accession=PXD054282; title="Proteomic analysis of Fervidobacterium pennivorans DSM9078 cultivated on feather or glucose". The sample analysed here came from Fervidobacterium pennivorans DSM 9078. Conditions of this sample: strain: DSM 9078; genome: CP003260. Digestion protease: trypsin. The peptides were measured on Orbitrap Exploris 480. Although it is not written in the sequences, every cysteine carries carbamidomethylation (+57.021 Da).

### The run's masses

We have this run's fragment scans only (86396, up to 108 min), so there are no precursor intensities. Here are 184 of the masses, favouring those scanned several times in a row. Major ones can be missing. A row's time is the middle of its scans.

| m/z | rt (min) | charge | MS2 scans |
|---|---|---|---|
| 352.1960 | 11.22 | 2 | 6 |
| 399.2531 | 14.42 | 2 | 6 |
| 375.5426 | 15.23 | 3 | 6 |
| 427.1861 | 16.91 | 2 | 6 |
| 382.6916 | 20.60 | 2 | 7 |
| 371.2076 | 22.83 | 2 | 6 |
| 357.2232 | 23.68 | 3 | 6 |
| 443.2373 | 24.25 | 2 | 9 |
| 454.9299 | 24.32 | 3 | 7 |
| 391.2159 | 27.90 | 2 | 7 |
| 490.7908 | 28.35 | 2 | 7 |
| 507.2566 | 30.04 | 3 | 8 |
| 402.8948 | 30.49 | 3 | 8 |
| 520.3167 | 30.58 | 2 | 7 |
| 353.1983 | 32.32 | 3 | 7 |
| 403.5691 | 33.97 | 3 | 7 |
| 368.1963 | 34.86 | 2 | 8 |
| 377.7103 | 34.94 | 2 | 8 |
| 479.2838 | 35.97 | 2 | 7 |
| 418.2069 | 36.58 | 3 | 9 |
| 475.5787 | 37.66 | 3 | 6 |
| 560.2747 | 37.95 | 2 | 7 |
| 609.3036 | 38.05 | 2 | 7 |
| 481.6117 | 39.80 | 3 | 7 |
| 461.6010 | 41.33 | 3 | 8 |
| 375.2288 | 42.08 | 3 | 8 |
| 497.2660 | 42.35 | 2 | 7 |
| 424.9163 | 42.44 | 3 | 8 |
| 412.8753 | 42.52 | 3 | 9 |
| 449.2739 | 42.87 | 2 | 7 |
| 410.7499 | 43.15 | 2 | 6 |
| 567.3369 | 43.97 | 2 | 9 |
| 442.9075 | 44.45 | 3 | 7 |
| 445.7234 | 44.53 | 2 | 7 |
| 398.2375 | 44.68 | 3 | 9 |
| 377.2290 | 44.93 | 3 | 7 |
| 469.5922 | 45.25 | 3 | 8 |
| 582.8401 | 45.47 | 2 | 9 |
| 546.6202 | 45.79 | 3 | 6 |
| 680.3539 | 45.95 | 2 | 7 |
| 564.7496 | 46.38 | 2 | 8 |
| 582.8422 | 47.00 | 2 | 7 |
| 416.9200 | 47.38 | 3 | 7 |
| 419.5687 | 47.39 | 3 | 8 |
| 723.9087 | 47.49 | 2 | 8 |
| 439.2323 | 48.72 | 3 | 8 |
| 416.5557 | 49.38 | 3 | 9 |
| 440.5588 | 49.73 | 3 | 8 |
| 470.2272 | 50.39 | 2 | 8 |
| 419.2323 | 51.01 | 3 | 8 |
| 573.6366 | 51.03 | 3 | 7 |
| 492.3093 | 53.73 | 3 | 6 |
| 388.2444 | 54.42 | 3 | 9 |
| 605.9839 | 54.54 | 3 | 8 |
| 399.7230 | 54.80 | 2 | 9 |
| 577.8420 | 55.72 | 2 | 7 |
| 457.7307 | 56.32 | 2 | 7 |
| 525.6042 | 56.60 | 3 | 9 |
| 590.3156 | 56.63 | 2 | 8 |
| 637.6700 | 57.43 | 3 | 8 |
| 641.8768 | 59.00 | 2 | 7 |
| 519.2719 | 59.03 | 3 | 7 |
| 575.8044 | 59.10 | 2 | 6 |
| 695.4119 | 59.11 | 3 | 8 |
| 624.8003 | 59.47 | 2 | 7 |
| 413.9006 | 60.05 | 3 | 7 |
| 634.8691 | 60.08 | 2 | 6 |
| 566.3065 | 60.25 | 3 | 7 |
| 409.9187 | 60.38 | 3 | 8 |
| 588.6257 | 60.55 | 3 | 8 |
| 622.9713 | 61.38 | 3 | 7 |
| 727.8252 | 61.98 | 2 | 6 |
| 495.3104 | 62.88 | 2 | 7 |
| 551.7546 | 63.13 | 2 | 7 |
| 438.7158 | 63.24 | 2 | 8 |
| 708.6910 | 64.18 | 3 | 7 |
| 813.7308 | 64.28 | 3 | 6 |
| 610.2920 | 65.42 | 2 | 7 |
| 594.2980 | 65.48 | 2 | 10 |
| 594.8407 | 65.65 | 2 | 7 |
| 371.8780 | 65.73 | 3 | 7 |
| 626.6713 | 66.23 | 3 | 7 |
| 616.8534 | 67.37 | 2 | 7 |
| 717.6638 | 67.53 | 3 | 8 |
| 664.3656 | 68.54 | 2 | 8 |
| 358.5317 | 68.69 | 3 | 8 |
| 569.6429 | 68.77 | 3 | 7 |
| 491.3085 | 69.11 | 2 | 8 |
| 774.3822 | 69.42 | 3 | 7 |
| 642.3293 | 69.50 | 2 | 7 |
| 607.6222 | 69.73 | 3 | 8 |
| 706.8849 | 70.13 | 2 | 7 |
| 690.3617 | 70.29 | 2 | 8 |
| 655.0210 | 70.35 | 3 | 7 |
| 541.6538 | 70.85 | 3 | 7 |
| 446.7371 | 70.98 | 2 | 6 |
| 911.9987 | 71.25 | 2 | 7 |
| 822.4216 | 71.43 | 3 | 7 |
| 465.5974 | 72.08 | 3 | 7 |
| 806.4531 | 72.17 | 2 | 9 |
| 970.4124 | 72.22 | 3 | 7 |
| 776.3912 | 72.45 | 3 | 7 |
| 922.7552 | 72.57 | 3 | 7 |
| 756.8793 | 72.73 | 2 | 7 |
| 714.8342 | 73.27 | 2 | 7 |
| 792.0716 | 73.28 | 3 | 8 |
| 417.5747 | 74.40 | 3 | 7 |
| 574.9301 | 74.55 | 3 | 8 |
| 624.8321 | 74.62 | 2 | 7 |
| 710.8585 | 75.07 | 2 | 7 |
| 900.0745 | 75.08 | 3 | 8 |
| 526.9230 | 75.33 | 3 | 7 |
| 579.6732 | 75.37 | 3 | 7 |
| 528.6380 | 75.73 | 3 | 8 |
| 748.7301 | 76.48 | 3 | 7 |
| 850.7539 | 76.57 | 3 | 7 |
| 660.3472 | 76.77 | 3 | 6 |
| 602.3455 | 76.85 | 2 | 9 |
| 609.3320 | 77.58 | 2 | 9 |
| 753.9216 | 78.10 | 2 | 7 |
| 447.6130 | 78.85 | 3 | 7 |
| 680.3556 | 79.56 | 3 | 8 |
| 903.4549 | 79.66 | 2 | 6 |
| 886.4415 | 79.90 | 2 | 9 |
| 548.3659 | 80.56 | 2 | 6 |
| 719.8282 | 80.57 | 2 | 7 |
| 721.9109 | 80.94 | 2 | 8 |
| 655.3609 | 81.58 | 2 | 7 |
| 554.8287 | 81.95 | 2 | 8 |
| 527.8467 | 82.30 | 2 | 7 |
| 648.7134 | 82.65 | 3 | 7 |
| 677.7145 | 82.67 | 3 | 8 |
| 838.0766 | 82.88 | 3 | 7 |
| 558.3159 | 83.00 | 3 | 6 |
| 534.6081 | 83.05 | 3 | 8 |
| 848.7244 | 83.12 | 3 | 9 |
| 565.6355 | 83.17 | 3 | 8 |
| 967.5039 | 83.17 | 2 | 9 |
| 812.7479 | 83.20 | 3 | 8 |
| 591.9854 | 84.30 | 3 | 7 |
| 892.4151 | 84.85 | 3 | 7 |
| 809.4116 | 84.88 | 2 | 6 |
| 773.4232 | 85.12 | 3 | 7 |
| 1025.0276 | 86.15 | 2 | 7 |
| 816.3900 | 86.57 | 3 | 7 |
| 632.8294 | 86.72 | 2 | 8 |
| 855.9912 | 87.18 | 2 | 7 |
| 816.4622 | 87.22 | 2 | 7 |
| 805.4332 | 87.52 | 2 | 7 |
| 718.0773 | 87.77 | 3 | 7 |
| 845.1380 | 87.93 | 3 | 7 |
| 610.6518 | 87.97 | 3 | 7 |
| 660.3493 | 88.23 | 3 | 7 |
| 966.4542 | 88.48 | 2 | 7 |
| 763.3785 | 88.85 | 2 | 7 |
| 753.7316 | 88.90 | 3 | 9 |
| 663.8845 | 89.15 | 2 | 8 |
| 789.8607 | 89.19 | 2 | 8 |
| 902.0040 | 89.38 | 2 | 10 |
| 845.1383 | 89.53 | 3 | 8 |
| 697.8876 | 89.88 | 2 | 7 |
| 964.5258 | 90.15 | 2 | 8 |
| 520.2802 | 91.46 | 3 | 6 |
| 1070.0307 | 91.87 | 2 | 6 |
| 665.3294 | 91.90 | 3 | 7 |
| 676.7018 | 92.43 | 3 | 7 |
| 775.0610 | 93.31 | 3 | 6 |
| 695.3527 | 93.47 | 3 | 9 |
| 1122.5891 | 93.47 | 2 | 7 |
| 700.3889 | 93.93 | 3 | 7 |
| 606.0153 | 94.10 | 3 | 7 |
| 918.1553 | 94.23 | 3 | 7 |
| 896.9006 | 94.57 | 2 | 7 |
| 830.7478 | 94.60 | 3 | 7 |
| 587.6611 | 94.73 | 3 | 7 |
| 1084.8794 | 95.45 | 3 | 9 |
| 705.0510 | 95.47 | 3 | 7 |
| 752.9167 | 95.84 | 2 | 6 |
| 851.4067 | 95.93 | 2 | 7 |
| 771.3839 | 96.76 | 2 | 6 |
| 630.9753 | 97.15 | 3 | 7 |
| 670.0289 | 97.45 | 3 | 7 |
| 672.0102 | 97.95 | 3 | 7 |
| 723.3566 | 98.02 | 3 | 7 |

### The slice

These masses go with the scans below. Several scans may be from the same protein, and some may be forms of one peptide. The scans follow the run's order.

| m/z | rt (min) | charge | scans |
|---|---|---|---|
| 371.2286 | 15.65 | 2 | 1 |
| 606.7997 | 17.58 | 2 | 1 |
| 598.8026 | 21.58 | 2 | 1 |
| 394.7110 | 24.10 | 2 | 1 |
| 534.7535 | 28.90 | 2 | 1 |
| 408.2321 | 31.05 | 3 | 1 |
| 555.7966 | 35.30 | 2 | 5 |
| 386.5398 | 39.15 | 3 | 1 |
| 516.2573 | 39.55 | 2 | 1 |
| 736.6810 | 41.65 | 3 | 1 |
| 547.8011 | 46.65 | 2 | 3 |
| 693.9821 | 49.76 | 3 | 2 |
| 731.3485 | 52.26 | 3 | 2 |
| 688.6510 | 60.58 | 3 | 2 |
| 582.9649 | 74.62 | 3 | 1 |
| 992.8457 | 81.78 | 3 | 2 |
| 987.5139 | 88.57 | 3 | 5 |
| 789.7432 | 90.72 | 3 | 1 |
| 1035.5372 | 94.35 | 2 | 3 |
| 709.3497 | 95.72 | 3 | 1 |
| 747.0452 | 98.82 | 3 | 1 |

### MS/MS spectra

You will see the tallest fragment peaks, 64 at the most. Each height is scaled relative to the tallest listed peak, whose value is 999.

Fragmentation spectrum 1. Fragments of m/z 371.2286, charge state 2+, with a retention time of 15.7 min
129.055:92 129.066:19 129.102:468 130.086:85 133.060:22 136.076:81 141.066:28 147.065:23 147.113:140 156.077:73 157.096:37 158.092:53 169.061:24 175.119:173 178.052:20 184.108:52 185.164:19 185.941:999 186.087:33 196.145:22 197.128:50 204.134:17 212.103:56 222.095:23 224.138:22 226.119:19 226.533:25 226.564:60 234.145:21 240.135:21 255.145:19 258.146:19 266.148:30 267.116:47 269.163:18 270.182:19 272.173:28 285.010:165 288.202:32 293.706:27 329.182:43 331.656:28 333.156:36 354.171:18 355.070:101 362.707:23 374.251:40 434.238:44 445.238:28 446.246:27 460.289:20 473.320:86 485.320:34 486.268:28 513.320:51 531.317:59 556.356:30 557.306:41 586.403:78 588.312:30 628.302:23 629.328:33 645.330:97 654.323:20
Ion assignments: no ion series assigned
Suggested sequence: unknown

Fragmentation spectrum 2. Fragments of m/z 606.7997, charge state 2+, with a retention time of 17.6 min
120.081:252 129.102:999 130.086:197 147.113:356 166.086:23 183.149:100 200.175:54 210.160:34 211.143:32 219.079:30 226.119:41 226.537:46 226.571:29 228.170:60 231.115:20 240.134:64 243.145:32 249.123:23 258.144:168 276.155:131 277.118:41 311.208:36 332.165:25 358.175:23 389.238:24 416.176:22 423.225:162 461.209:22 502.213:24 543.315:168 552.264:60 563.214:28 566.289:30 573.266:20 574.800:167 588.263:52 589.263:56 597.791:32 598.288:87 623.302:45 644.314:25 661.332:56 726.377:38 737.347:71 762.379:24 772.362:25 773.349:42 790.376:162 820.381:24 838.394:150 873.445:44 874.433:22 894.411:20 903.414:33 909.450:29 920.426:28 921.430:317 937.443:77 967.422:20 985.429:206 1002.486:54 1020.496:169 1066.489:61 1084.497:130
Ion assignments: 147.113: y1 +K | 276.155: y2 +E | 423.225: y3 +F | 552.264: y4 +E | 623.302: y5 +A | 737.347: y6 +N | 838.394: y7 +T | 985.429: y8 +M[Oxidation] | 1084.497: y9 +V | 228.170: b2 +KV | 661.332: b6 | 790.376: b7 +E | 937.443: b8 +F | 1066.489: b9 +E | 129.102: y1-H2O | 130.086: y1-NH3 | 258.144: y2-H2O | 820.381: y7-H2O | 921.430: y8-CH4SO | 967.422: y8-H2O | 1020.496: y9-CH4SO | 210.160: b2-H2O | 211.143: b2-NH3 | 311.208: b3-CH4SO | 358.175: b3-NH3 | 573.266: b5-NH3 | 726.377: b7-CH4SO | 772.362: b7-H2O | 773.349: b7-NH3 | 873.445: b8-CH4SO | 920.426: b8-NH3 | 1002.486: b9-CH4SO | 200.175: a2 | 762.379: a7 | 909.450: a8 | 574.800: precursor-CH4SO²⁺ | 597.791: precursor-H2O²⁺ | 598.288: precursor-NH3²⁺ | 249.123: internal EF-CO | 277.118: internal EF | 416.176: internal TNAE | 120.081: immonium F
Suggested sequence: KVM[Oxidation]TNAEFEK
Estimated probability: 99%
Lower-ranked matches: none

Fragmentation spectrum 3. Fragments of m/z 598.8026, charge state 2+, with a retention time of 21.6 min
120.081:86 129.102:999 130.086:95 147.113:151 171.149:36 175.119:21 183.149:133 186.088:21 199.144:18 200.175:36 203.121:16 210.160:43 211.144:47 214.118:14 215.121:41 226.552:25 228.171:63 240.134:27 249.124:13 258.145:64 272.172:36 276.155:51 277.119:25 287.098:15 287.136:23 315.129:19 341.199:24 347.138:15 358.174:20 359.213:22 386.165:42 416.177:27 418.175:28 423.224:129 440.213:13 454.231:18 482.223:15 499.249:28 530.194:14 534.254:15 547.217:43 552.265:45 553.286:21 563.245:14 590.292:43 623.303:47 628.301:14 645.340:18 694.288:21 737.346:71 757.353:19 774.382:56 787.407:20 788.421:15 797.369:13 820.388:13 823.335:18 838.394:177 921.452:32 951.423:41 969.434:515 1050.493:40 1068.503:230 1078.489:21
Compared with scan 2, the neutral mass is about 15.99 Da lighter. Shared peaks include that scan's b2, y1, y2, y3, y4, y5, y6 and y7. Moved by the same mass: that scan's b6 to 645.340, b7 to 774.382, b8 to 921.452, b9 to 1050.493, y8 to 969.434.
Ion assignments: 147.113: y1 +K | 276.155: y2 +E | 423.224: y3 +F | 552.265: y4 +E | 623.303: y5 +A | 737.346: y6 +N | 838.394: y7 +T | 969.434: y8 +M | 1068.503: y9 +V | 228.171: b2 +KV | 359.213: b3 +M | 645.340: b6 +TNA | 774.382: b7 +E | 921.452: b8 +F | 1050.493: b9 +E | 129.102: y1-H2O | 130.086: y1-NH3 | 258.145: y2-H2O | 534.254: y4-H2O | 820.388: y7-H2O | 951.423: y8-H2O | 210.160: b2-H2O | 211.144: b2-NH3 | 341.199: b3-H2O | 757.353: b7-NH3 | 200.175: a2 | 590.292: precursor-NH3²⁺ | 186.088: internal NA | 249.124: internal EF-CO | 277.119: internal EF | 287.136: internal TNA | 315.129: internal NAE | 347.138: internal MTN | 416.177: internal TNAE | 418.175: internal MTNA | 120.081: immonium F
Suggested sequence: KVMTNAEFEK
Estimated probability: 99%
Lower-ranked matches: none

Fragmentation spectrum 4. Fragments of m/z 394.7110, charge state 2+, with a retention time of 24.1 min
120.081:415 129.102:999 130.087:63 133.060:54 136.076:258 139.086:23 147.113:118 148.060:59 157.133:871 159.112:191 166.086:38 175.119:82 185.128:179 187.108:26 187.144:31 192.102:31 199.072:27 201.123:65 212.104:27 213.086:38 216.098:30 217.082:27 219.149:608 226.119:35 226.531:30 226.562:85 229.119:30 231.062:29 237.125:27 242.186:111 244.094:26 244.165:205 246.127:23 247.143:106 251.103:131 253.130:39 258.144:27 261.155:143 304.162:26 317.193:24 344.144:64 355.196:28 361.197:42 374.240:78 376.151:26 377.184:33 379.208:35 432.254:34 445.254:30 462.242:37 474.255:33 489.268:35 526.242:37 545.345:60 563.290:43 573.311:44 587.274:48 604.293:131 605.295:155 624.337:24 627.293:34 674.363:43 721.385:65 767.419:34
Ion assignments: no ion series assigned
Suggested sequence: unknown

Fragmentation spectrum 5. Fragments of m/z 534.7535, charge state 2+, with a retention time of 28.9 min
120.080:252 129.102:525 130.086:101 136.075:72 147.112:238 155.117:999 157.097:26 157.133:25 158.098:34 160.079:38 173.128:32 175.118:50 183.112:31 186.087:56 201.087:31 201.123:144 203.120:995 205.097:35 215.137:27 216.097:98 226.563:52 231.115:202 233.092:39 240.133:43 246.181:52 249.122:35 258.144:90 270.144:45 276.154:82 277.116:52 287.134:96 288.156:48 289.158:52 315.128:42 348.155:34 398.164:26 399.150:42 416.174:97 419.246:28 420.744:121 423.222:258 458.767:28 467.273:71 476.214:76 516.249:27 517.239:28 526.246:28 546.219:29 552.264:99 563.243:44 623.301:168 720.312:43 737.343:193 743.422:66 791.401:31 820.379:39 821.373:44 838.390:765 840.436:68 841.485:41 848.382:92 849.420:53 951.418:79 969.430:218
Against scan 3, this peptide measures about 128.10 Da lighter. Recurring here: that scan's y1, y2, y3, y4, y5, y6, y7 and y8. Shifted by that mass: that scan's b3 to 231.115 (b2 here), b6 to 517.239 (b5 here).
Ion assignments: 147.112: y1 +K | 276.154: y2 +E | 423.222: y3 +F | 552.264: y4 +E | 623.301: y5 +A | 737.343: y6 +N | 838.390: y7 +T | 969.430: y8 +M | 231.115: b2 +VM | 517.239: b5 +TNA | 129.102: y1-H2O | 130.086: y1-NH3 | 258.144: y2-H2O | 720.312: y6-NH3 | 820.379: y7-H2O | 951.418: y8-H2O | 476.214: y8-H2O²⁺ | 203.120: a2 | 186.087: internal NA | 201.087: internal AE | 216.097: internal TN | 249.122: internal EF-CO | 277.116: internal EF | 287.134: internal TNA | 315.128: internal NAE | 348.155: internal AEF | 416.174: internal TNAE | 120.080: immonium F
Suggested sequence: VMTNAEFEK
Estimated probability: 99%
Lower-ranked matches: none

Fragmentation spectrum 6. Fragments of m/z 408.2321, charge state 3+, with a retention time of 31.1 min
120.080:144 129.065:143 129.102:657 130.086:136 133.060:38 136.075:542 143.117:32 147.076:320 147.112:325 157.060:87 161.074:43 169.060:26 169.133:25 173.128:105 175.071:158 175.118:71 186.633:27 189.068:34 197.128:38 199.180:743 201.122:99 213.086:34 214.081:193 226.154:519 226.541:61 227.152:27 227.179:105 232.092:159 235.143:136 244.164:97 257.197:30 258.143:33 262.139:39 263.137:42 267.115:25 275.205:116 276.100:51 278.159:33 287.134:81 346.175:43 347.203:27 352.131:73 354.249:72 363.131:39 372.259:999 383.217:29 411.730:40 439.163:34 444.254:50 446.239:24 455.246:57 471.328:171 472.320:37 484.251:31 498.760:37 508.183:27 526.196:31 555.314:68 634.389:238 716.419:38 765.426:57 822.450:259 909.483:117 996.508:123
Ion assignments: 147.112: y1 +K | 275.205: y2 +K | 372.259: y3 +P | 186.633: y3²⁺ | 471.328: y4 +V | 634.389: y5 +Y | 765.426: y6 +M | 383.217: y6²⁺ | 822.450: y7 +G | 411.730: y7²⁺ | 909.483: y8 +S | 455.246: y8²⁺ | 996.508: y9 +S | 498.760: y9²⁺ | 227.179: b2 +II | 129.102: y1-H2O | 130.086: y1-NH3 | 257.197: y2-H2O | 354.249: y3-H2O | 446.239: y8-H2O²⁺ | 199.180: a2 | 147.076: internal SS-CO | 157.060: internal SS-H2O | 161.074: internal GM-CO | 169.133: internal VP-CO | 173.128: internal IS-CO | 175.071: internal SS | 189.068: internal GM | 197.128: internal VP | 201.122: internal IS | 214.081: internal SSG-H2O | 226.154: internal PK | 232.092: internal SSG | 235.143: internal YV-CO | 263.137: internal YV | 276.100: internal SGM | 352.131: internal GMY | 363.131: internal SSGM | 439.163: internal SGMY | 136.075: immonium Y
Suggested sequence: IISSGMYVPKK
Estimated probability: 99%
Lower-ranked matches: none

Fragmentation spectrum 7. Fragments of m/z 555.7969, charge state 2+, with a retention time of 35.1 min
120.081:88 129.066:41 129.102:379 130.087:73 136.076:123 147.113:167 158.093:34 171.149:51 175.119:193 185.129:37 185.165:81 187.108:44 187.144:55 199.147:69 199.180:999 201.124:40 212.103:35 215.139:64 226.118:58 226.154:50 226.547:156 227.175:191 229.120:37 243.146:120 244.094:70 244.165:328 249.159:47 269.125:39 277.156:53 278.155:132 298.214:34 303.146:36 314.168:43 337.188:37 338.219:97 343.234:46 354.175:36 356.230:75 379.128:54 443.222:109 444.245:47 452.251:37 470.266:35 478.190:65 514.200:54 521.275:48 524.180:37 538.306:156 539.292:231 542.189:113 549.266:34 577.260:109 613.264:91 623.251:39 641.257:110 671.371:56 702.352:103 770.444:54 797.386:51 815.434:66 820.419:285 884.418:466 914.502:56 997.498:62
Against scan 6, the neutral mass is about 112.10 Da lighter. Shared peaks include scan 6's b2 and y1. Shifted by that mass: scan 6's y8 to 797.386 (y7 here), y9 to 884.418 (y8 here).
Ion assignments: 147.113: y1 +K | 244.165: y2 +P | 343.234: y3 +V | 797.386: y7 | 884.418: y8 +S | 997.498: y9 +I | 227.175: b2 +II | 129.102: y1-H2O | 130.087: y1-NH3 | 226.154: y2-H2O | 820.419: y8-CH4SO | 199.180: a2 | 379.128: internal SSGM[Oxidation] | 136.076: immonium Y
Suggested sequence: IISSGM[Oxidation]YVPK
Estimated probability: 99%
Lower-ranked matches: none

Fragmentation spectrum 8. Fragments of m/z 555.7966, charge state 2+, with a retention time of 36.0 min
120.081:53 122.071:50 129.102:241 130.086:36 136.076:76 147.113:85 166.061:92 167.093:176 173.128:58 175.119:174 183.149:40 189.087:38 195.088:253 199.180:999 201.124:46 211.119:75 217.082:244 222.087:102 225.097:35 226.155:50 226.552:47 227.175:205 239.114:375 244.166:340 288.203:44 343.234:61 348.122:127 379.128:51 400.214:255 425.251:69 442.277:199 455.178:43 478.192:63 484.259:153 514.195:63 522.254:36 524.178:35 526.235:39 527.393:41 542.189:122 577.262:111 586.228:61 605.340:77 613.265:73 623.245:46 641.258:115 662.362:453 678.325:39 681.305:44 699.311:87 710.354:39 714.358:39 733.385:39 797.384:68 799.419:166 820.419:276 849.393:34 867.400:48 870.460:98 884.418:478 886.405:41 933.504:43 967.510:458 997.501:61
The same precursor as scan 7. Shared peaks include that scan's b2, y1, y2, y3, y7, y8 and y9.
Ion assignments: 147.113: y1 +K | 244.166: y2 +P | 343.234: y3 +V | 710.354: y6 +GM[Oxidation]Y | 797.384: y7 +S | 884.418: y8 +S | 997.501: y9 +I | 227.175: b2 +II | 129.102: y1-H2O | 130.086: y1-NH3 | 226.155: y2-H2O | 733.385: y7-CH4SO | 820.419: y8-CH4SO | 867.400: y8-NH3 | 933.504: y9-CH4SO | 199.180: a2 | 379.128: internal SSGM[Oxidation] | 136.076: immonium Y
Suggested sequence: IISSGM[Oxidation]YVPK
Estimated probability: 99%
Lower-ranked matches: none

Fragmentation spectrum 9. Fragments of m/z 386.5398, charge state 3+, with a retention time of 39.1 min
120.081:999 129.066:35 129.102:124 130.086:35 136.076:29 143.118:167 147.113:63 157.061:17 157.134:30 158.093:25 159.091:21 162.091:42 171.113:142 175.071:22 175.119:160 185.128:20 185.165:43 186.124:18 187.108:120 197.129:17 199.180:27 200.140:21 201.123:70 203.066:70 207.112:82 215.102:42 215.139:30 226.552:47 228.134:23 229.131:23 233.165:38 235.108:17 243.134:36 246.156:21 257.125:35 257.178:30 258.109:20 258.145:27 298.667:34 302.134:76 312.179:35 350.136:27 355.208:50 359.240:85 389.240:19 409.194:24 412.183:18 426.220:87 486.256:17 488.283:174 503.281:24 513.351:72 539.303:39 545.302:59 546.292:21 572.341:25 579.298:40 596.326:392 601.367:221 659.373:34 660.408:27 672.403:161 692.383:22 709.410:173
Ion assignments: 175.119: y1 +R | 312.179: y2 +H | 426.220: y3 +N | 539.303: y4 +I | 596.326: y5 +G | 298.667: y5²⁺ | 709.410: y6 +I | 355.208: y6²⁺ | 235.108: b2 +FS | 350.136: b3 +D | 158.093: y1-NH3 | 409.194: y3-NH3 | 579.298: y5-NH3 | 692.383: y6-NH3 | 207.112: a2 | 143.118: internal IG-CO | 171.113: internal IG | 175.071: internal SD-CO | 187.108: internal DV-CO | 200.140: internal IN-CO | 203.066: internal SD | 215.102: internal DV | 228.134: internal IN | 302.134: internal SDV | 120.081: immonium F
Suggested sequence: FSDVIGINHR
Estimated probability: 99%
Lower-ranked matches: none

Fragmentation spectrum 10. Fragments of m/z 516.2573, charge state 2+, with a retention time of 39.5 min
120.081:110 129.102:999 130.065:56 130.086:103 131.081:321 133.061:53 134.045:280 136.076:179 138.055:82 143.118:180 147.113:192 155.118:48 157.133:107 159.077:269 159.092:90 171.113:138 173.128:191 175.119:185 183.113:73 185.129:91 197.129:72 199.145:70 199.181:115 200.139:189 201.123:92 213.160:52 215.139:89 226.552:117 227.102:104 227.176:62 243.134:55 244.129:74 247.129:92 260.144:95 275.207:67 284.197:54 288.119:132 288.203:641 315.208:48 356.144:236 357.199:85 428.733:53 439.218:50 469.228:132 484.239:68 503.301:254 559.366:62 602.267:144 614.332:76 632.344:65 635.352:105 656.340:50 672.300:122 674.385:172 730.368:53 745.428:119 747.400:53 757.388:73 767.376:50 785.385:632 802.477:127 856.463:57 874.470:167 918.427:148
Ion assignments: 134.045: y1 +D | 247.129: y2 +I | 602.267: y5 +PEE | 730.368: y6 +K | 918.427: y8 +GM | 171.113: b2 +IG | 656.340: b6 | 785.385: b7 +E | 767.376: b7-H2O | 143.118: a2 | 757.388: a7
Suggested sequence: IGMKPEEID
Estimated probability: 99%
Lower-ranked matches: none

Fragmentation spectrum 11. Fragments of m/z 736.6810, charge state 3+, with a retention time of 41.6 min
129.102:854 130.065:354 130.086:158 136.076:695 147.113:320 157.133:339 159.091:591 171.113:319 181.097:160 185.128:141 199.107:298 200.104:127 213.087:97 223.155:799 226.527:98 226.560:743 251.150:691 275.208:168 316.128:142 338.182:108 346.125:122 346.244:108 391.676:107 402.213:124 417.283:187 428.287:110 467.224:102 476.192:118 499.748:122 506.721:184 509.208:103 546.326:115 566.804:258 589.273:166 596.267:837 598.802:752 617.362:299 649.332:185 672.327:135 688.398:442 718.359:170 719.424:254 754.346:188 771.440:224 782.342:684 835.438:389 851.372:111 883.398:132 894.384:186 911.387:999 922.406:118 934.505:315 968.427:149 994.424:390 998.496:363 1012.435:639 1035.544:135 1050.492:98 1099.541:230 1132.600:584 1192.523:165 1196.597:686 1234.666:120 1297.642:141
Ion assignments: 147.113: y1 +K | 275.208: y2 +K | 346.244: y3 +A | 417.283: y4 +A | 546.326: y5 +E | 617.362: y6 +A | 688.398: y7 +A | 835.438: y8 +M[Oxidation] | 998.496: y9 +Y | 499.748: y9²⁺ | 1099.541: y10 +T | 1196.597: y11 +P | 598.802: y11²⁺ | 1297.642: y12 +T | 649.332: y12²⁺ | 251.150: b2 +HI | 338.182: b3 +S | 467.224: b4 +E | 596.267: b5 +E | 782.342: b6 +W | 391.676: b6²⁺ | 911.387: b7 +E | 1012.435: b8 +T | 506.721: b8²⁺ | 129.102: y1-H2O | 130.086: y1-NH3 | 771.440: y8-CH4SO | 1035.544: y10-CH4SO | 1132.600: y11-CH4SO | 566.804: y11-CH4SO²⁺ | 994.424: b8-H2O | 1192.523: b10-H2O | 223.155: a2 | 754.346: a6 | 883.398: a7 | 171.113: internal TP-CO | 181.097: internal TP-H2O | 199.107: internal TP | 316.128: internal EW | 346.125: internal SEE | 509.208: internal PTYM[Oxidation] | 136.076: immonium Y | 159.091: immonium W
Suggested sequence: HISEEWETPTYM[Oxidation]AAEAAKK
Estimated probability: 99%
Lower-ranked matches: none

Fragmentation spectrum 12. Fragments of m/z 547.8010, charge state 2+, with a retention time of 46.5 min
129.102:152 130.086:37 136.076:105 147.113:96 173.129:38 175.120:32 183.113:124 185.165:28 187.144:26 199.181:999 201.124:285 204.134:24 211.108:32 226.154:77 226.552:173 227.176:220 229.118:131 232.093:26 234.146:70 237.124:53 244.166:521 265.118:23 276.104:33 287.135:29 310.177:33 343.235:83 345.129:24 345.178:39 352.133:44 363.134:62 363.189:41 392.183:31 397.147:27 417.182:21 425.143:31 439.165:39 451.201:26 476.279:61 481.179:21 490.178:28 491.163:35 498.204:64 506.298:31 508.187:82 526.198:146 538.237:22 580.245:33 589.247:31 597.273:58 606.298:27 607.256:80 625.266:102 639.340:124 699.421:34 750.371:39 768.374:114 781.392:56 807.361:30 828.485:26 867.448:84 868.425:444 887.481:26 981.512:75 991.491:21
Compared with scan 8, this peptide measures about 15.99 Da lighter. Shared peaks include scan 8's b2, y1, y2 and y3. Shifted by that mass: scan 8's y7 to 781.392, y8 to 868.425, y9 to 981.512.
Ion assignments: 147.113: y1 +K | 244.166: y2 +P | 343.235: y3 +V | 506.298: y4 +Y | 781.392: y7 +SGM | 868.425: y8 +S | 981.512: y9 +I | 227.176: b2 +II | 129.102: y1-H2O | 130.086: y1-NH3 | 226.154: y2-H2O | 199.181: a2 | 173.129: internal IS-CO | 183.113: internal IS-H2O | 201.124: internal IS | 232.093: internal SSG | 276.104: internal SGM | 345.178: internal ISSG | 352.133: internal GMY | 363.134: internal SSGM | 439.165: internal SGMY | 451.201: internal GMYV | 136.076: immonium Y
Suggested sequence: IISSGMYVPK
Estimated probability: 99%
Lower-ranked matches: none

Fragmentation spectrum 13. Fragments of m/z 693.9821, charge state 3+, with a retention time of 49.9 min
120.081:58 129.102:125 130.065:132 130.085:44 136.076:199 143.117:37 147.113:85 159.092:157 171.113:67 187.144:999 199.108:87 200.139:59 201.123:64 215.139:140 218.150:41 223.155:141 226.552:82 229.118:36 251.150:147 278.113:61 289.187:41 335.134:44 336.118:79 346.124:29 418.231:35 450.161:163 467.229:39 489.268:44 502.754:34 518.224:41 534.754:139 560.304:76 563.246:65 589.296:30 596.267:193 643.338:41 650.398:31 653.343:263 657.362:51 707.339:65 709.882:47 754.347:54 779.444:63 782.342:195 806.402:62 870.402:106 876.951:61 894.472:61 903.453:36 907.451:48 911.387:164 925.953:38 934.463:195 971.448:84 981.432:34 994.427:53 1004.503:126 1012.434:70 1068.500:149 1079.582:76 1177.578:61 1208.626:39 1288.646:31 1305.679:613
Relative to scan 11, the neutral mass is about 128.10 Da lighter. The peaks in common include that scan's b2, b4, b5, b6, b7, b8 and y1. Shifted by that mass: that scan's y3 to 218.150 (y2 here), y4 to 289.187 (y3 here), y5 to 418.231 (y4 here), y6 to 489.268 (y5 here), y7 to 560.304 (y6 here).
Ion assignments: 147.113: y1 +K | 218.150: y2 +A | 289.187: y3 +A | 418.231: y4 +E | 489.268: y5 +A | 560.304: y6 +A | 707.339: y7 +M[Oxidation] | 870.402: y8 +Y | 971.448: y9 +T | 1068.500: y10 +P | 534.754: y10²⁺ | 251.150: b2 +HI | 467.229: b4 +SE | 596.267: b5 +E | 782.342: b6 +W | 911.387: b7 +E | 1012.434: b8 +T | 129.102: y1-H2O | 130.085: y1-NH3 | 200.139: y2-H2O | 201.123: y2-NH3 | 643.338: y7-CH4SO | 806.402: y8-CH4SO | 907.451: y9-CH4SO | 1004.503: y10-CH4SO | 502.754: y10-CH4SO²⁺ | 994.427: b8-H2O | 223.155: a2 | 754.347: a6 | 346.124: internal SEE | 136.076: immonium Y | 159.092: immonium W
Suggested sequence: HISEEWETPTYM[Oxidation]AAEAAK
Estimated probability: 99%
Lower-ranked matches: none
Likely co-fragmented peptide: TIDGYNIPEGKDEFTVRK (3+), giving 215.139: b2 | 650.398: y5 | 779.444: y6 | 894.472: y7 | 1079.582: y9 | 1208.626: y10 | 1305.679: y11

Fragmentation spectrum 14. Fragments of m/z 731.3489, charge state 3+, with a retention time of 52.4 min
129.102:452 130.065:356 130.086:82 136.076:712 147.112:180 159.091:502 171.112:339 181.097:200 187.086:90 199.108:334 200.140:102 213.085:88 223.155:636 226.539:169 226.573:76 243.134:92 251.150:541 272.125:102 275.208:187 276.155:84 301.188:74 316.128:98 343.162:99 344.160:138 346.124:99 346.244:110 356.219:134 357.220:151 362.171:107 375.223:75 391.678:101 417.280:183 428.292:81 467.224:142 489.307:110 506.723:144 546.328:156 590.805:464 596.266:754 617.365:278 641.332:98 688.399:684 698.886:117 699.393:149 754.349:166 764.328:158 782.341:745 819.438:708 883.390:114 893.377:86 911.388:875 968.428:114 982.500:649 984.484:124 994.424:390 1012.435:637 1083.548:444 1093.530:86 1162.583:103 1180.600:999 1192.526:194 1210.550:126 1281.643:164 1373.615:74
Compared with scan 11, the neutral mass is about 16.00 Da lighter. Recurring here: that scan's b8²⁺, y1, y2, y3, y4, y5, y6 and y7. Shifted by that mass, divided by the ion's charge: that scan's y8 to 819.438, y9 to 982.500, y10 to 1083.548, y11 to 1180.600, y11²⁺ to 590.805.
Ion assignments: 147.112: y1 +K | 275.208: y2 +K | 346.244: y3 +A | 417.280: y4 +A | 546.328: y5 +E | 617.365: y6 +A | 688.399: y7 +A | 819.438: y8 +M | 982.500: y9 +Y | 1083.548: y10 +T | 1180.600: y11 +P | 590.805: y11²⁺ | 1281.643: y12 +T | 641.332: y12²⁺ | 251.150: b2 +HI | 467.224: b4 +SE | 596.266: b5 +E | 782.341: b6 +W | 391.678: b6²⁺ | 911.388: b7 +E | 1012.435: b8 +T | 506.723: b8²⁺ | 129.102: y1-H2O | 130.086: y1-NH3 | 1162.583: y11-H2O | 764.328: b6-H2O | 893.377: b7-H2O | 994.424: b8-H2O | 1192.526: b10-H2O | 223.155: a2 | 754.349: a6 | 883.390: a7 | 171.112: internal TP-CO | 181.097: internal TP-H2O | 199.108: internal TP | 200.140: internal AK | 272.125: internal AAE | 316.128: internal EW | 343.162: internal AAEA | 344.160: internal PTY-H2O | 346.124: internal SEE | 362.171: internal PTY | 136.076: immonium Y | 159.091: immonium W
Suggested sequence: HISEEWETPTYMAAEAAKK
Estimated probability: 99%
Lower-ranked matches: none

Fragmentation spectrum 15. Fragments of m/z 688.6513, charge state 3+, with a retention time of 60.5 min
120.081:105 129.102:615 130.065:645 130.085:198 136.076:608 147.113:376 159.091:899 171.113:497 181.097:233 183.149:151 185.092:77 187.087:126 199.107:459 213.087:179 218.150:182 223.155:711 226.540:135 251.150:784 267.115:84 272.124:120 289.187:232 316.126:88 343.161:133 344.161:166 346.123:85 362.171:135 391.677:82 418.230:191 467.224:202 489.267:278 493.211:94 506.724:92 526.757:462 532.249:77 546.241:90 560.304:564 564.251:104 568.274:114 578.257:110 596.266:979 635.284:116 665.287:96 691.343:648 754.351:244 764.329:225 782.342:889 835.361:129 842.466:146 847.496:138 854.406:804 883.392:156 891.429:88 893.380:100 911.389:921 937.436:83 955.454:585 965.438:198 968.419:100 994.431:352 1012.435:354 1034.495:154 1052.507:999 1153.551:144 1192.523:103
Compared with scan 13, the neutral mass is about 15.99 Da lighter. Shared peaks include that scan's b7, b8, y1, y2, y3, y4, y5 and y6. Moved by the same mass, divided by the ion's charge: scan 13's y7 to 691.343, y8 to 854.406, y9 to 955.454, y10 to 1052.507, y10²⁺ to 526.757.
Ion assignments: 147.113: y1 +K | 218.150: y2 +A | 289.187: y3 +A | 418.230: y4 +E | 489.267: y5 +A | 560.304: y6 +A | 691.343: y7 +M | 854.406: y8 +Y | 955.454: y9 +T | 1052.507: y10 +P | 526.757: y10²⁺ | 1153.551: y11 +T | 251.150: b2 +HI | 467.224: b4 +SE | 596.266: b5 +E | 782.342: b6 +W | 391.677: b6²⁺ | 911.389: b7 +E | 1012.435: b8 +T | 506.724: b8²⁺ | 129.102: y1-H2O | 130.085: y1-NH3 | 937.436: y9-H2O | 1034.495: y10-H2O | 568.274: y11-H2O²⁺ | 578.257: b5-H2O | 764.329: b6-H2O | 893.380: b7-H2O | 994.431: b8-H2O | 546.241: b9-H2O²⁺ | 1192.523: b10-H2O | 223.155: a2 | 754.351: a6 | 883.392: a7 | 171.113: internal TP-CO | 181.097: internal TP-H2O | 199.107: internal TP | 272.124: internal AAE | 316.126: internal EW | 343.161: internal AAEA | 344.161: internal PTY-H2O | 346.123: internal SEE | 362.171: internal PTY | 493.211: internal PTYM | 564.251: internal PTYMA | 635.284: internal PTYMAA | 136.076: immonium Y | 159.091: immonium W
Suggested sequence: HISEEWETPTYMAAEAAK
Estimated probability: 99%
Lower-ranked matches: none

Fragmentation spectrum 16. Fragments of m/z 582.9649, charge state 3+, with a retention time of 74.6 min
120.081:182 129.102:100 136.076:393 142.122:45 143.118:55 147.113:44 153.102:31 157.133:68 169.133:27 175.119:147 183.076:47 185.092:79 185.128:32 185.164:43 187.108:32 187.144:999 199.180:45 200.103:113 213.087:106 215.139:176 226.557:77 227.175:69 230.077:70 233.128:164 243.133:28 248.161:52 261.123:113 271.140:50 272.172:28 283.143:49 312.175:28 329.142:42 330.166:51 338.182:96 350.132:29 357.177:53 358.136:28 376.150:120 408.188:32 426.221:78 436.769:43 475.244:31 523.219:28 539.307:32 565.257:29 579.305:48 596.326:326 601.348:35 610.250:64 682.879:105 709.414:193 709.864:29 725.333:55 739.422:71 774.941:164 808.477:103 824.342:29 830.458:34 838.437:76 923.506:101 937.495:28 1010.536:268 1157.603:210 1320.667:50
Relative to scan 9, the neutral mass is about 589.28 Da heavier. Recurring here: that scan's y1, y2, y3, y4, y5 and y6.
Ion assignments: 175.119: y1 +R | 312.175: y2 +H | 426.221: y3 +N | 539.307: y4 +I | 596.326: y5 +G | 709.414: y6 +I | 808.477: y7 +V | 923.506: y8 +D | 1010.536: y9 +S | 1157.603: y10 +F | 579.305: y10²⁺ | 1320.667: y11 +Y | 215.139: b2 +TI | 330.166: b3 +D | 187.144: a2 | 185.092: internal DP-CO | 213.087: internal DP | 233.128: internal PY-CO | 261.123: internal PY | 350.132: internal FSD | 376.150: internal DPY | 408.188: internal PYF | 523.219: internal DPYF | 610.250: internal PYFSD | 120.081: immonium F | 136.076: immonium Y
Suggested sequence: TIDPYFSDVIGINHR
Estimated probability: 99%
Lower-ranked matches: none

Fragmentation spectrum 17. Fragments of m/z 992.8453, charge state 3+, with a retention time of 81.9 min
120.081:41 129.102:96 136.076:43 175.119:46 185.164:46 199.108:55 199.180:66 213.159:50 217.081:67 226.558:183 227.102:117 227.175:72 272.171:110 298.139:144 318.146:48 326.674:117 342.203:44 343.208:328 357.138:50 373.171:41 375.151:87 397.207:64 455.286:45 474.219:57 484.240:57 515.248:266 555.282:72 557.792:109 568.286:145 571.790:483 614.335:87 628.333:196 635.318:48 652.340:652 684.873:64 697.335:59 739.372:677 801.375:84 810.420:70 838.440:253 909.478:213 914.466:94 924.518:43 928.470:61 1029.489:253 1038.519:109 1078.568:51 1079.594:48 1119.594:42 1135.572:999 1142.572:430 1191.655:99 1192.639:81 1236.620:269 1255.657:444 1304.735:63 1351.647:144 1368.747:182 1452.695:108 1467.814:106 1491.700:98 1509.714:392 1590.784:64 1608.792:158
Ion assignments: 175.119: y1 +R | 272.171: y2 +P | 343.208: y3 +A | 555.282: y5 +PD | 652.340: y6 +P | 326.674: y6²⁺ | 739.372: y7 +S | 838.440: y8 +V | 909.478: y9 +A | 1038.519: y10 +E | 1135.572: y11 +P | 568.286: y11²⁺ | 1236.620: y12 +T | 1351.647: y13 +D | 1452.695: y14 +T | 1509.714: y15 +G | 1608.792: y16 +V | 318.146: b3 +IGM[Oxidation] | 801.375: b7 | 914.466: b8 +I | 1029.489: b9 +D | 515.248: b9²⁺ | 1142.572: b10 +L | 571.790: b10²⁺ | 1255.657: b11 +I | 628.333: b11²⁺ | 1368.747: b12 +I | 684.873: b12²⁺ | 1467.814: b13 +V | 635.318: y6-NH3 | 1491.700: y15-H2O | 1590.784: y16-H2O | 1191.655: b11-CH4SO | 1304.735: b12-CH4SO | 185.164: internal IV-CO | 199.108: internal TP | 199.180: internal LI-CO | 213.159: internal IV | 217.081: internal TD | 227.102: internal PE | 227.175: internal LI | 298.139: internal PEA | 342.203: internal IDL | 373.171: internal VGTD | 375.151: internal GTDT | 397.207: internal PEAV | 455.286: internal IDLI | 484.240: internal KPEE | 697.335: internal PEEIDL
Suggested sequence: IGM[Oxidation]KPEEIDLIIVGTDTPEAVSPPDAPR
Estimated probability: 99%
Lower-ranked matches: none

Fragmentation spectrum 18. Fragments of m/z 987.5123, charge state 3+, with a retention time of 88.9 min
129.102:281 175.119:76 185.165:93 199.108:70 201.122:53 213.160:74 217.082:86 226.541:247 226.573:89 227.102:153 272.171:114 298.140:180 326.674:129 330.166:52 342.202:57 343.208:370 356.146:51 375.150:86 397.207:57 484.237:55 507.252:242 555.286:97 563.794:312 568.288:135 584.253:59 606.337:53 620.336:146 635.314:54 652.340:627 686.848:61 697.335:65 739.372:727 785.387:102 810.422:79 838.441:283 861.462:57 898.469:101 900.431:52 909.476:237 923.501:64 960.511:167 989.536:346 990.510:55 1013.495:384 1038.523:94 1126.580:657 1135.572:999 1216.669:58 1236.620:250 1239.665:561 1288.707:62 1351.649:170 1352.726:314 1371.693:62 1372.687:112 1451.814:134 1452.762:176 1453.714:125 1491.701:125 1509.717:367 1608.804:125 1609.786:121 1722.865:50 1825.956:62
Compared with scan 17, this peptide measures about 16.00 Da lighter. Shared peaks include that scan's y8, y9, y10, y11, y11²⁺, y12, y13 and y15. Shifted by that mass, divided by the ion's charge: scan 17's b7 to 785.387, b8 to 898.469, b9 to 1013.495, b9²⁺ to 507.252, b10 to 1126.580.
Ion assignments: 175.119: y1 +R | 272.171: y2 +P | 343.208: y3 +A | 555.286: y5 +PD | 652.340: y6 +P | 326.674: y6²⁺ | 739.372: y7 +S | 838.441: y8 +V | 909.476: y9 +A | 1038.523: y10 +E | 1135.572: y11 +P | 568.288: y11²⁺ | 1236.620: y12 +T | 1351.649: y13 +D | 1509.717: y15 +GT | 785.387: b7 | 898.469: b8 +I | 1013.495: b9 +D | 507.252: b9²⁺ | 1126.580: b10 +L | 563.794: b10²⁺ | 1239.665: b11 +I | 620.336: b11²⁺ | 1451.814: b13 +IV | 1825.956: b17 | 635.314: y6-NH3 | 1491.701: y15-H2O | 185.165: internal IV-CO | 199.108: internal TP | 213.160: internal IV | 217.082: internal TD | 227.102: internal PE | 298.140: internal PEA | 342.202: internal IDL | 356.146: internal PEE | 375.150: internal GTDT | 397.207: internal PEAV | 484.237: internal KPEE | 584.253: internal PEEID | 697.335: internal PEEIDL
Suggested sequence: IGMKPEEIDLIIVGTDTPEAVSPPDAPR
Estimated probability: 99%
Lower-ranked matches: none

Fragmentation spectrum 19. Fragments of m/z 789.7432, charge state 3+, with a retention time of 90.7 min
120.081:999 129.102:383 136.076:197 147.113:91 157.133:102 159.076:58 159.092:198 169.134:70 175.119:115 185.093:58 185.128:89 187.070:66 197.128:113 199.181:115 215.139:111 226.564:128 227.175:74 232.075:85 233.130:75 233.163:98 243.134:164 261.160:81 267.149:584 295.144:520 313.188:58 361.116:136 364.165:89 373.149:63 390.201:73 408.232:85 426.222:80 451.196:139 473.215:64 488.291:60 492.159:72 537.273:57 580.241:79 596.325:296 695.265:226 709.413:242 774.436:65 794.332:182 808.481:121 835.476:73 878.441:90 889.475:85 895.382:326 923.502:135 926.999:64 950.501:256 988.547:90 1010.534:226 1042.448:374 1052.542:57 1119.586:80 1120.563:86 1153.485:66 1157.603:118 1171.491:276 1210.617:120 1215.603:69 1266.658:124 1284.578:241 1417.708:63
Against scan 16, the neutral mass is about 620.33 Da heavier. Shared peaks include that scan's y1, y3, y5, y6, y7, y8, y9 and y10. Shifted by that mass: scan 16's b2 to 835.476 (b7 here), b3 to 950.501 (b8 here).
Ion assignments: 175.119: y1 +R | 426.222: y3 +NH | 596.325: y5 +GI | 709.413: y6 +I | 808.481: y7 +V | 923.502: y8 +D | 1010.534: y9 +S | 1157.603: y10 +F | 1417.708: y12 +PY | 835.476: b7 | 950.501: b8 +D | 1210.617: b10 +PY | 120.081: immonium F | 136.076: immonium Y
Suggested sequence: KLTMFTIDPYFSDVIGINHR
Estimated probability: 99%
Lower-ranked matches: none

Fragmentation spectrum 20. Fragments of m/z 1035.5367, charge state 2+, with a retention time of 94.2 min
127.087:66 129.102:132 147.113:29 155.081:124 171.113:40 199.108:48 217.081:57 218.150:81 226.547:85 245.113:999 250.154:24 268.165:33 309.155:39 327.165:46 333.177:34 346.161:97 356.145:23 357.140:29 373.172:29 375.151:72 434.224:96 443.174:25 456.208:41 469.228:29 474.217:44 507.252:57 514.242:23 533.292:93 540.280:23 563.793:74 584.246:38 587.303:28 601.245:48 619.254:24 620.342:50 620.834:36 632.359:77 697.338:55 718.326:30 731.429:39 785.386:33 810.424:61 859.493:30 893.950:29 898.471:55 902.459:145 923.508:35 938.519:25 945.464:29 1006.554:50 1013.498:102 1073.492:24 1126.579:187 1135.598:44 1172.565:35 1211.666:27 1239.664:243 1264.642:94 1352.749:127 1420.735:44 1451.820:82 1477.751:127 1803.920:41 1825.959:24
Against scan 18, this peptide measures about 890.46 Da lighter. The peaks in common include scan 18's b9, b9²⁺, b10, b10²⁺, b11, b11²⁺, b13 and b17. Moved by the same mass: that scan's y11 to 245.113 (y2 here), y12 to 346.161 (y3 here), y15 to 619.254 (y6 here).
Ion assignments: 245.113: y2 +PE | 346.161: y3 +T | 619.254: y6 +GTD | 718.326: y7 +V | 171.113: b2 +IG | 785.386: b7 | 898.471: b8 +I | 1013.498: b9 +D | 507.252: b9²⁺ | 1126.579: b10 +L | 563.793: b10²⁺ | 1239.664: b11 +I | 620.342: b11²⁺ | 1352.749: b12 +I | 1451.820: b13 +V | 1825.959: b17 | 443.174: y4-H2O | 601.245: y6-H2O | 1211.666: a11 | 199.108: internal TP | 217.081: internal TD | 356.145: internal PEE | 373.172: internal VGTD | 375.151: internal GTDT | 469.228: internal PEEI | 697.338: internal PEEIDL
Suggested sequence: IGMKPEEIDLIIVGTDTPE
Estimated probability: 99%
Lower-ranked matches: none

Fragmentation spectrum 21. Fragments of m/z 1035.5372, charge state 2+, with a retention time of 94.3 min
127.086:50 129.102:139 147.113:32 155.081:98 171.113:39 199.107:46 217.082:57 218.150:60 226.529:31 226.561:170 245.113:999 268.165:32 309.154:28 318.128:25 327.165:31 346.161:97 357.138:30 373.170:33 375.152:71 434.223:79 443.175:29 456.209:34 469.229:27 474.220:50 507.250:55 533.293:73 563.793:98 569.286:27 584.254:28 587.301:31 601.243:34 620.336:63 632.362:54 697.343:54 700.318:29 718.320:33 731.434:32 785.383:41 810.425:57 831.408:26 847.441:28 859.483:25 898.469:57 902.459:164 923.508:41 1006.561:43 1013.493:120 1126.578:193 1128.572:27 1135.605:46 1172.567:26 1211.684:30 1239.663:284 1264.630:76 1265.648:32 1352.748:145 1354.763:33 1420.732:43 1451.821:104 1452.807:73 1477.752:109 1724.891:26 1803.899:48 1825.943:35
The same precursor as scan 20 and at about the same time. The peaks in common include scan 20's b11, b11²⁺, b12, b13, b17, y2, y3 and y7.
Ion assignments: 245.113: y2 +PE | 346.161: y3 +T | 718.320: y7 | 831.408: y8 +I | 171.113: b2 +IG | 785.383: b7 | 898.469: b8 +I | 1013.493: b9 +D | 507.250: b9²⁺ | 1126.578: b10 +L | 563.793: b10²⁺ | 1239.663: b11 +I | 620.336: b11²⁺ | 1352.748: b12 +I | 1451.821: b13 +V | 1825.943: b17 | 443.175: y4-H2O | 601.243: y6-H2O | 700.318: y7-H2O | 199.107: internal TP | 217.082: internal TD | 318.128: internal TDT | 373.170: internal VGTD | 375.152: internal GTDT | 469.229: internal PEEI | 584.254: internal PEEID | 697.343: internal PEEIDL
Suggested sequence: IGMKPEEIDLIIVGTDTPE
Estimated probability: 99%
Lower-ranked matches: none

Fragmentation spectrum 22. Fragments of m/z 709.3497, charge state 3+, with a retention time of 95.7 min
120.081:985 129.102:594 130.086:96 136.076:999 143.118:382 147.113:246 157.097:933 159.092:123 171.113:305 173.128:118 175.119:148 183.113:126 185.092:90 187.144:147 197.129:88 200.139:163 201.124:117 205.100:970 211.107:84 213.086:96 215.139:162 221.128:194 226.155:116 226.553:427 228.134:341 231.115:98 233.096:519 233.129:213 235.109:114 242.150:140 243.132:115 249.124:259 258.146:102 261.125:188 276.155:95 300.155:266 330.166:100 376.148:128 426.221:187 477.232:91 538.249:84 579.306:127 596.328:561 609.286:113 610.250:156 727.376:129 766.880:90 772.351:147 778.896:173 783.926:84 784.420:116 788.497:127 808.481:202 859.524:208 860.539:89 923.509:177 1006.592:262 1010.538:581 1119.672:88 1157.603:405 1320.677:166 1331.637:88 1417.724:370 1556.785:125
Against scan 19, the neutral mass is about 241.18 Da lighter. Shared peaks include that scan's y1, y3, y5, y7, y8, y9, y10 and y12.
Ion assignments: 175.119: y1 +R | 426.221: y3 +NH | 596.328: y5 +GI | 808.481: y7 +VI | 923.509: y8 +D | 1010.538: y9 +S | 1157.603: y10 +F | 579.306: y10²⁺ | 1320.677: y11 +Y | 1417.724: y12 +P | 766.880: y13²⁺ +D | 233.096: b2 +TM | 205.100: a2 | 143.118: internal IG-CO | 171.113: internal IG | 185.092: internal DP-CO | 187.144: internal TI-CO | 197.129: internal TI-H2O | 200.139: internal IN-CO | 213.086: internal DP | 215.139: internal TI | 221.128: internal FT-CO | 228.134: internal IN | 231.115: internal FT-H2O | 233.129: internal PY-CO | 235.109: internal FS | 249.124: internal FT | 261.125: internal PY | 330.166: internal TID | 376.148: internal DPY | 477.232: internal FTID | 610.250: internal PYFSD | 120.081: immonium F | 136.076: immonium Y
Suggested sequence: TMFTIDPYFSDVIGINHR
Estimated probability: 99%
Lower-ranked matches: none

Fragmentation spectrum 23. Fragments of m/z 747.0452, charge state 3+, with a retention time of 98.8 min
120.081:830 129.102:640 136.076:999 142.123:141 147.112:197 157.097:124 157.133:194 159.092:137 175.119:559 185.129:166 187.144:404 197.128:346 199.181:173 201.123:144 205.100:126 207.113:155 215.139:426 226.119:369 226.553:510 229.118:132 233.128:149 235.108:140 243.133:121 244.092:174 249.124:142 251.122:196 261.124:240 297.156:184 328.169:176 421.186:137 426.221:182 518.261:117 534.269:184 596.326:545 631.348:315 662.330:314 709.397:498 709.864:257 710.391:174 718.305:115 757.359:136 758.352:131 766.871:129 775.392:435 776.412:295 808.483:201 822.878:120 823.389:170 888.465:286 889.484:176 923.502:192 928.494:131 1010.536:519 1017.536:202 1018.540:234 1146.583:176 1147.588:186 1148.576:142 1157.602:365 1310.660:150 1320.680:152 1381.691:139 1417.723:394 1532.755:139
Relative to scan 22, this peptide measures about 113.09 Da heavier. The peaks in common include that scan's y5, y7, y8, y9, y10, y11, y12 and y13²⁺.
Ion assignments: 175.119: y1 +R | 426.221: y3 +NH | 596.326: y5 +GI | 808.483: y7 +VI | 923.502: y8 +D | 1010.536: y9 +S | 1157.602: y10 +F | 1320.680: y11 +Y | 1417.723: y12 +P | 1532.755: y13 +D | 766.871: y13²⁺ | 215.139: b2 +LT | 205.100: y3-NH3²⁺ | 758.352: y13-NH3²⁺ | 197.128: b2-H2O | 328.169: b3-H2O | 187.144: a2 | 201.123: internal ID-CO | 207.113: internal FS-CO | 229.118: internal ID | 233.128: internal PY-CO | 235.108: internal FS | 249.124: internal FT | 261.124: internal PY | 120.081: immonium F | 136.076: immonium Y
Suggested sequence: LTMFTIDPYFSDVIGINHR
Estimated probability: 99%
Lower-ranked matches: none

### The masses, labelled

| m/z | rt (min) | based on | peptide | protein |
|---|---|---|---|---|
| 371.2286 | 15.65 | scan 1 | unknown | - |
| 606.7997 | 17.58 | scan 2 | KVM[Oxidation]TNAEFEK | 3-oxoacyl-(Acyl-carrier-protein) synthase III (H9UB72) |
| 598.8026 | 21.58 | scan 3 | KVMTNAEFEK | 3-oxoacyl-(Acyl-carrier-protein) synthase III (H9UB72) |
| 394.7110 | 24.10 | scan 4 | unknown | - |
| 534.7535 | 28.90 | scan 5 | VMTNAEFEK | 3-oxoacyl-(Acyl-carrier-protein) synthase III (H9UB72) |
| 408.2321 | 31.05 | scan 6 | IISSGMYVPKK | 3-oxoacyl-(Acyl-carrier-protein) synthase III (H9UB72) |
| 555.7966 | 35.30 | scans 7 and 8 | IISSGM[Oxidation]YVPK | 3-oxoacyl-(Acyl-carrier-protein) synthase III (H9UB72) |
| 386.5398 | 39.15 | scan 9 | FSDVIGINHR | 3-oxoacyl-(Acyl-carrier-protein) synthase III (H9UB72) |
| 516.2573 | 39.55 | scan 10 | IGMKPEEID | 3-oxoacyl-(Acyl-carrier-protein) synthase III (H9UB72) |
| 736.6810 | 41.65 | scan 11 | HISEEWETPTYM[Oxidation]AAEAAKK | 3-oxoacyl-(Acyl-carrier-protein) synthase III (H9UB72) |
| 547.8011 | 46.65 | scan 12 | IISSGMYVPK | 3-oxoacyl-(Acyl-carrier-protein) synthase III (H9UB72) |
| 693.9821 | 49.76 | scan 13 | HISEEWETPTYM[Oxidation]AAEAAK | 3-oxoacyl-(Acyl-carrier-protein) synthase III (H9UB72) |
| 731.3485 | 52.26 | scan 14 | HISEEWETPTYMAAEAAKK | 3-oxoacyl-(Acyl-carrier-protein) synthase III (H9UB72) |
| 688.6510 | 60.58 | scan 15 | HISEEWETPTYMAAEAAK | 3-oxoacyl-(Acyl-carrier-protein) synthase III (H9UB72) |
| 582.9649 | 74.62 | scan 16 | TIDPYFSDVIGINHR | 3-oxoacyl-(Acyl-carrier-protein) synthase III (H9UB72) |
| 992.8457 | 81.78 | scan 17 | IGM[Oxidation]KPEEIDLIIVGTDTPEAVSPPDAPR | 3-oxoacyl-(Acyl-carrier-protein) synthase III (H9UB72) |
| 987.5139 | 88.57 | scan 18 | IGMKPEEIDLIIVGTDTPEAVSPPDAPR | 3-oxoacyl-(Acyl-carrier-protein) synthase III (H9UB72) |
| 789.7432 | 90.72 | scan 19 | KLTMFTIDPYFSDVIGINHR | 3-oxoacyl-(Acyl-carrier-protein) synthase III (H9UB72) |
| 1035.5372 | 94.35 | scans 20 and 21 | IGMKPEEIDLIIVGTDTPE | 3-oxoacyl-(Acyl-carrier-protein) synthase III (H9UB72) |
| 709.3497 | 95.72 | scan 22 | TMFTIDPYFSDVIGINHR | 3-oxoacyl-(Acyl-carrier-protein) synthase III (H9UB72) |
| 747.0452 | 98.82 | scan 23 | LTMFTIDPYFSDVIGINHR | 3-oxoacyl-(Acyl-carrier-protein) synthase III (H9UB72) |

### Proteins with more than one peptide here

- Scans 2, 3, 5, 6, 7, 8, 9, 10, 11, 12, 13, 14, 15, 16, 17, 18, 19, 20, 21, 22 and 23: 14 peptides of 3-oxoacyl-(Acyl-carrier-protein) synthase III (Ferpe_0636, H9UB72). These scans cover residues 6-63 and 68-95 of its 327 residues.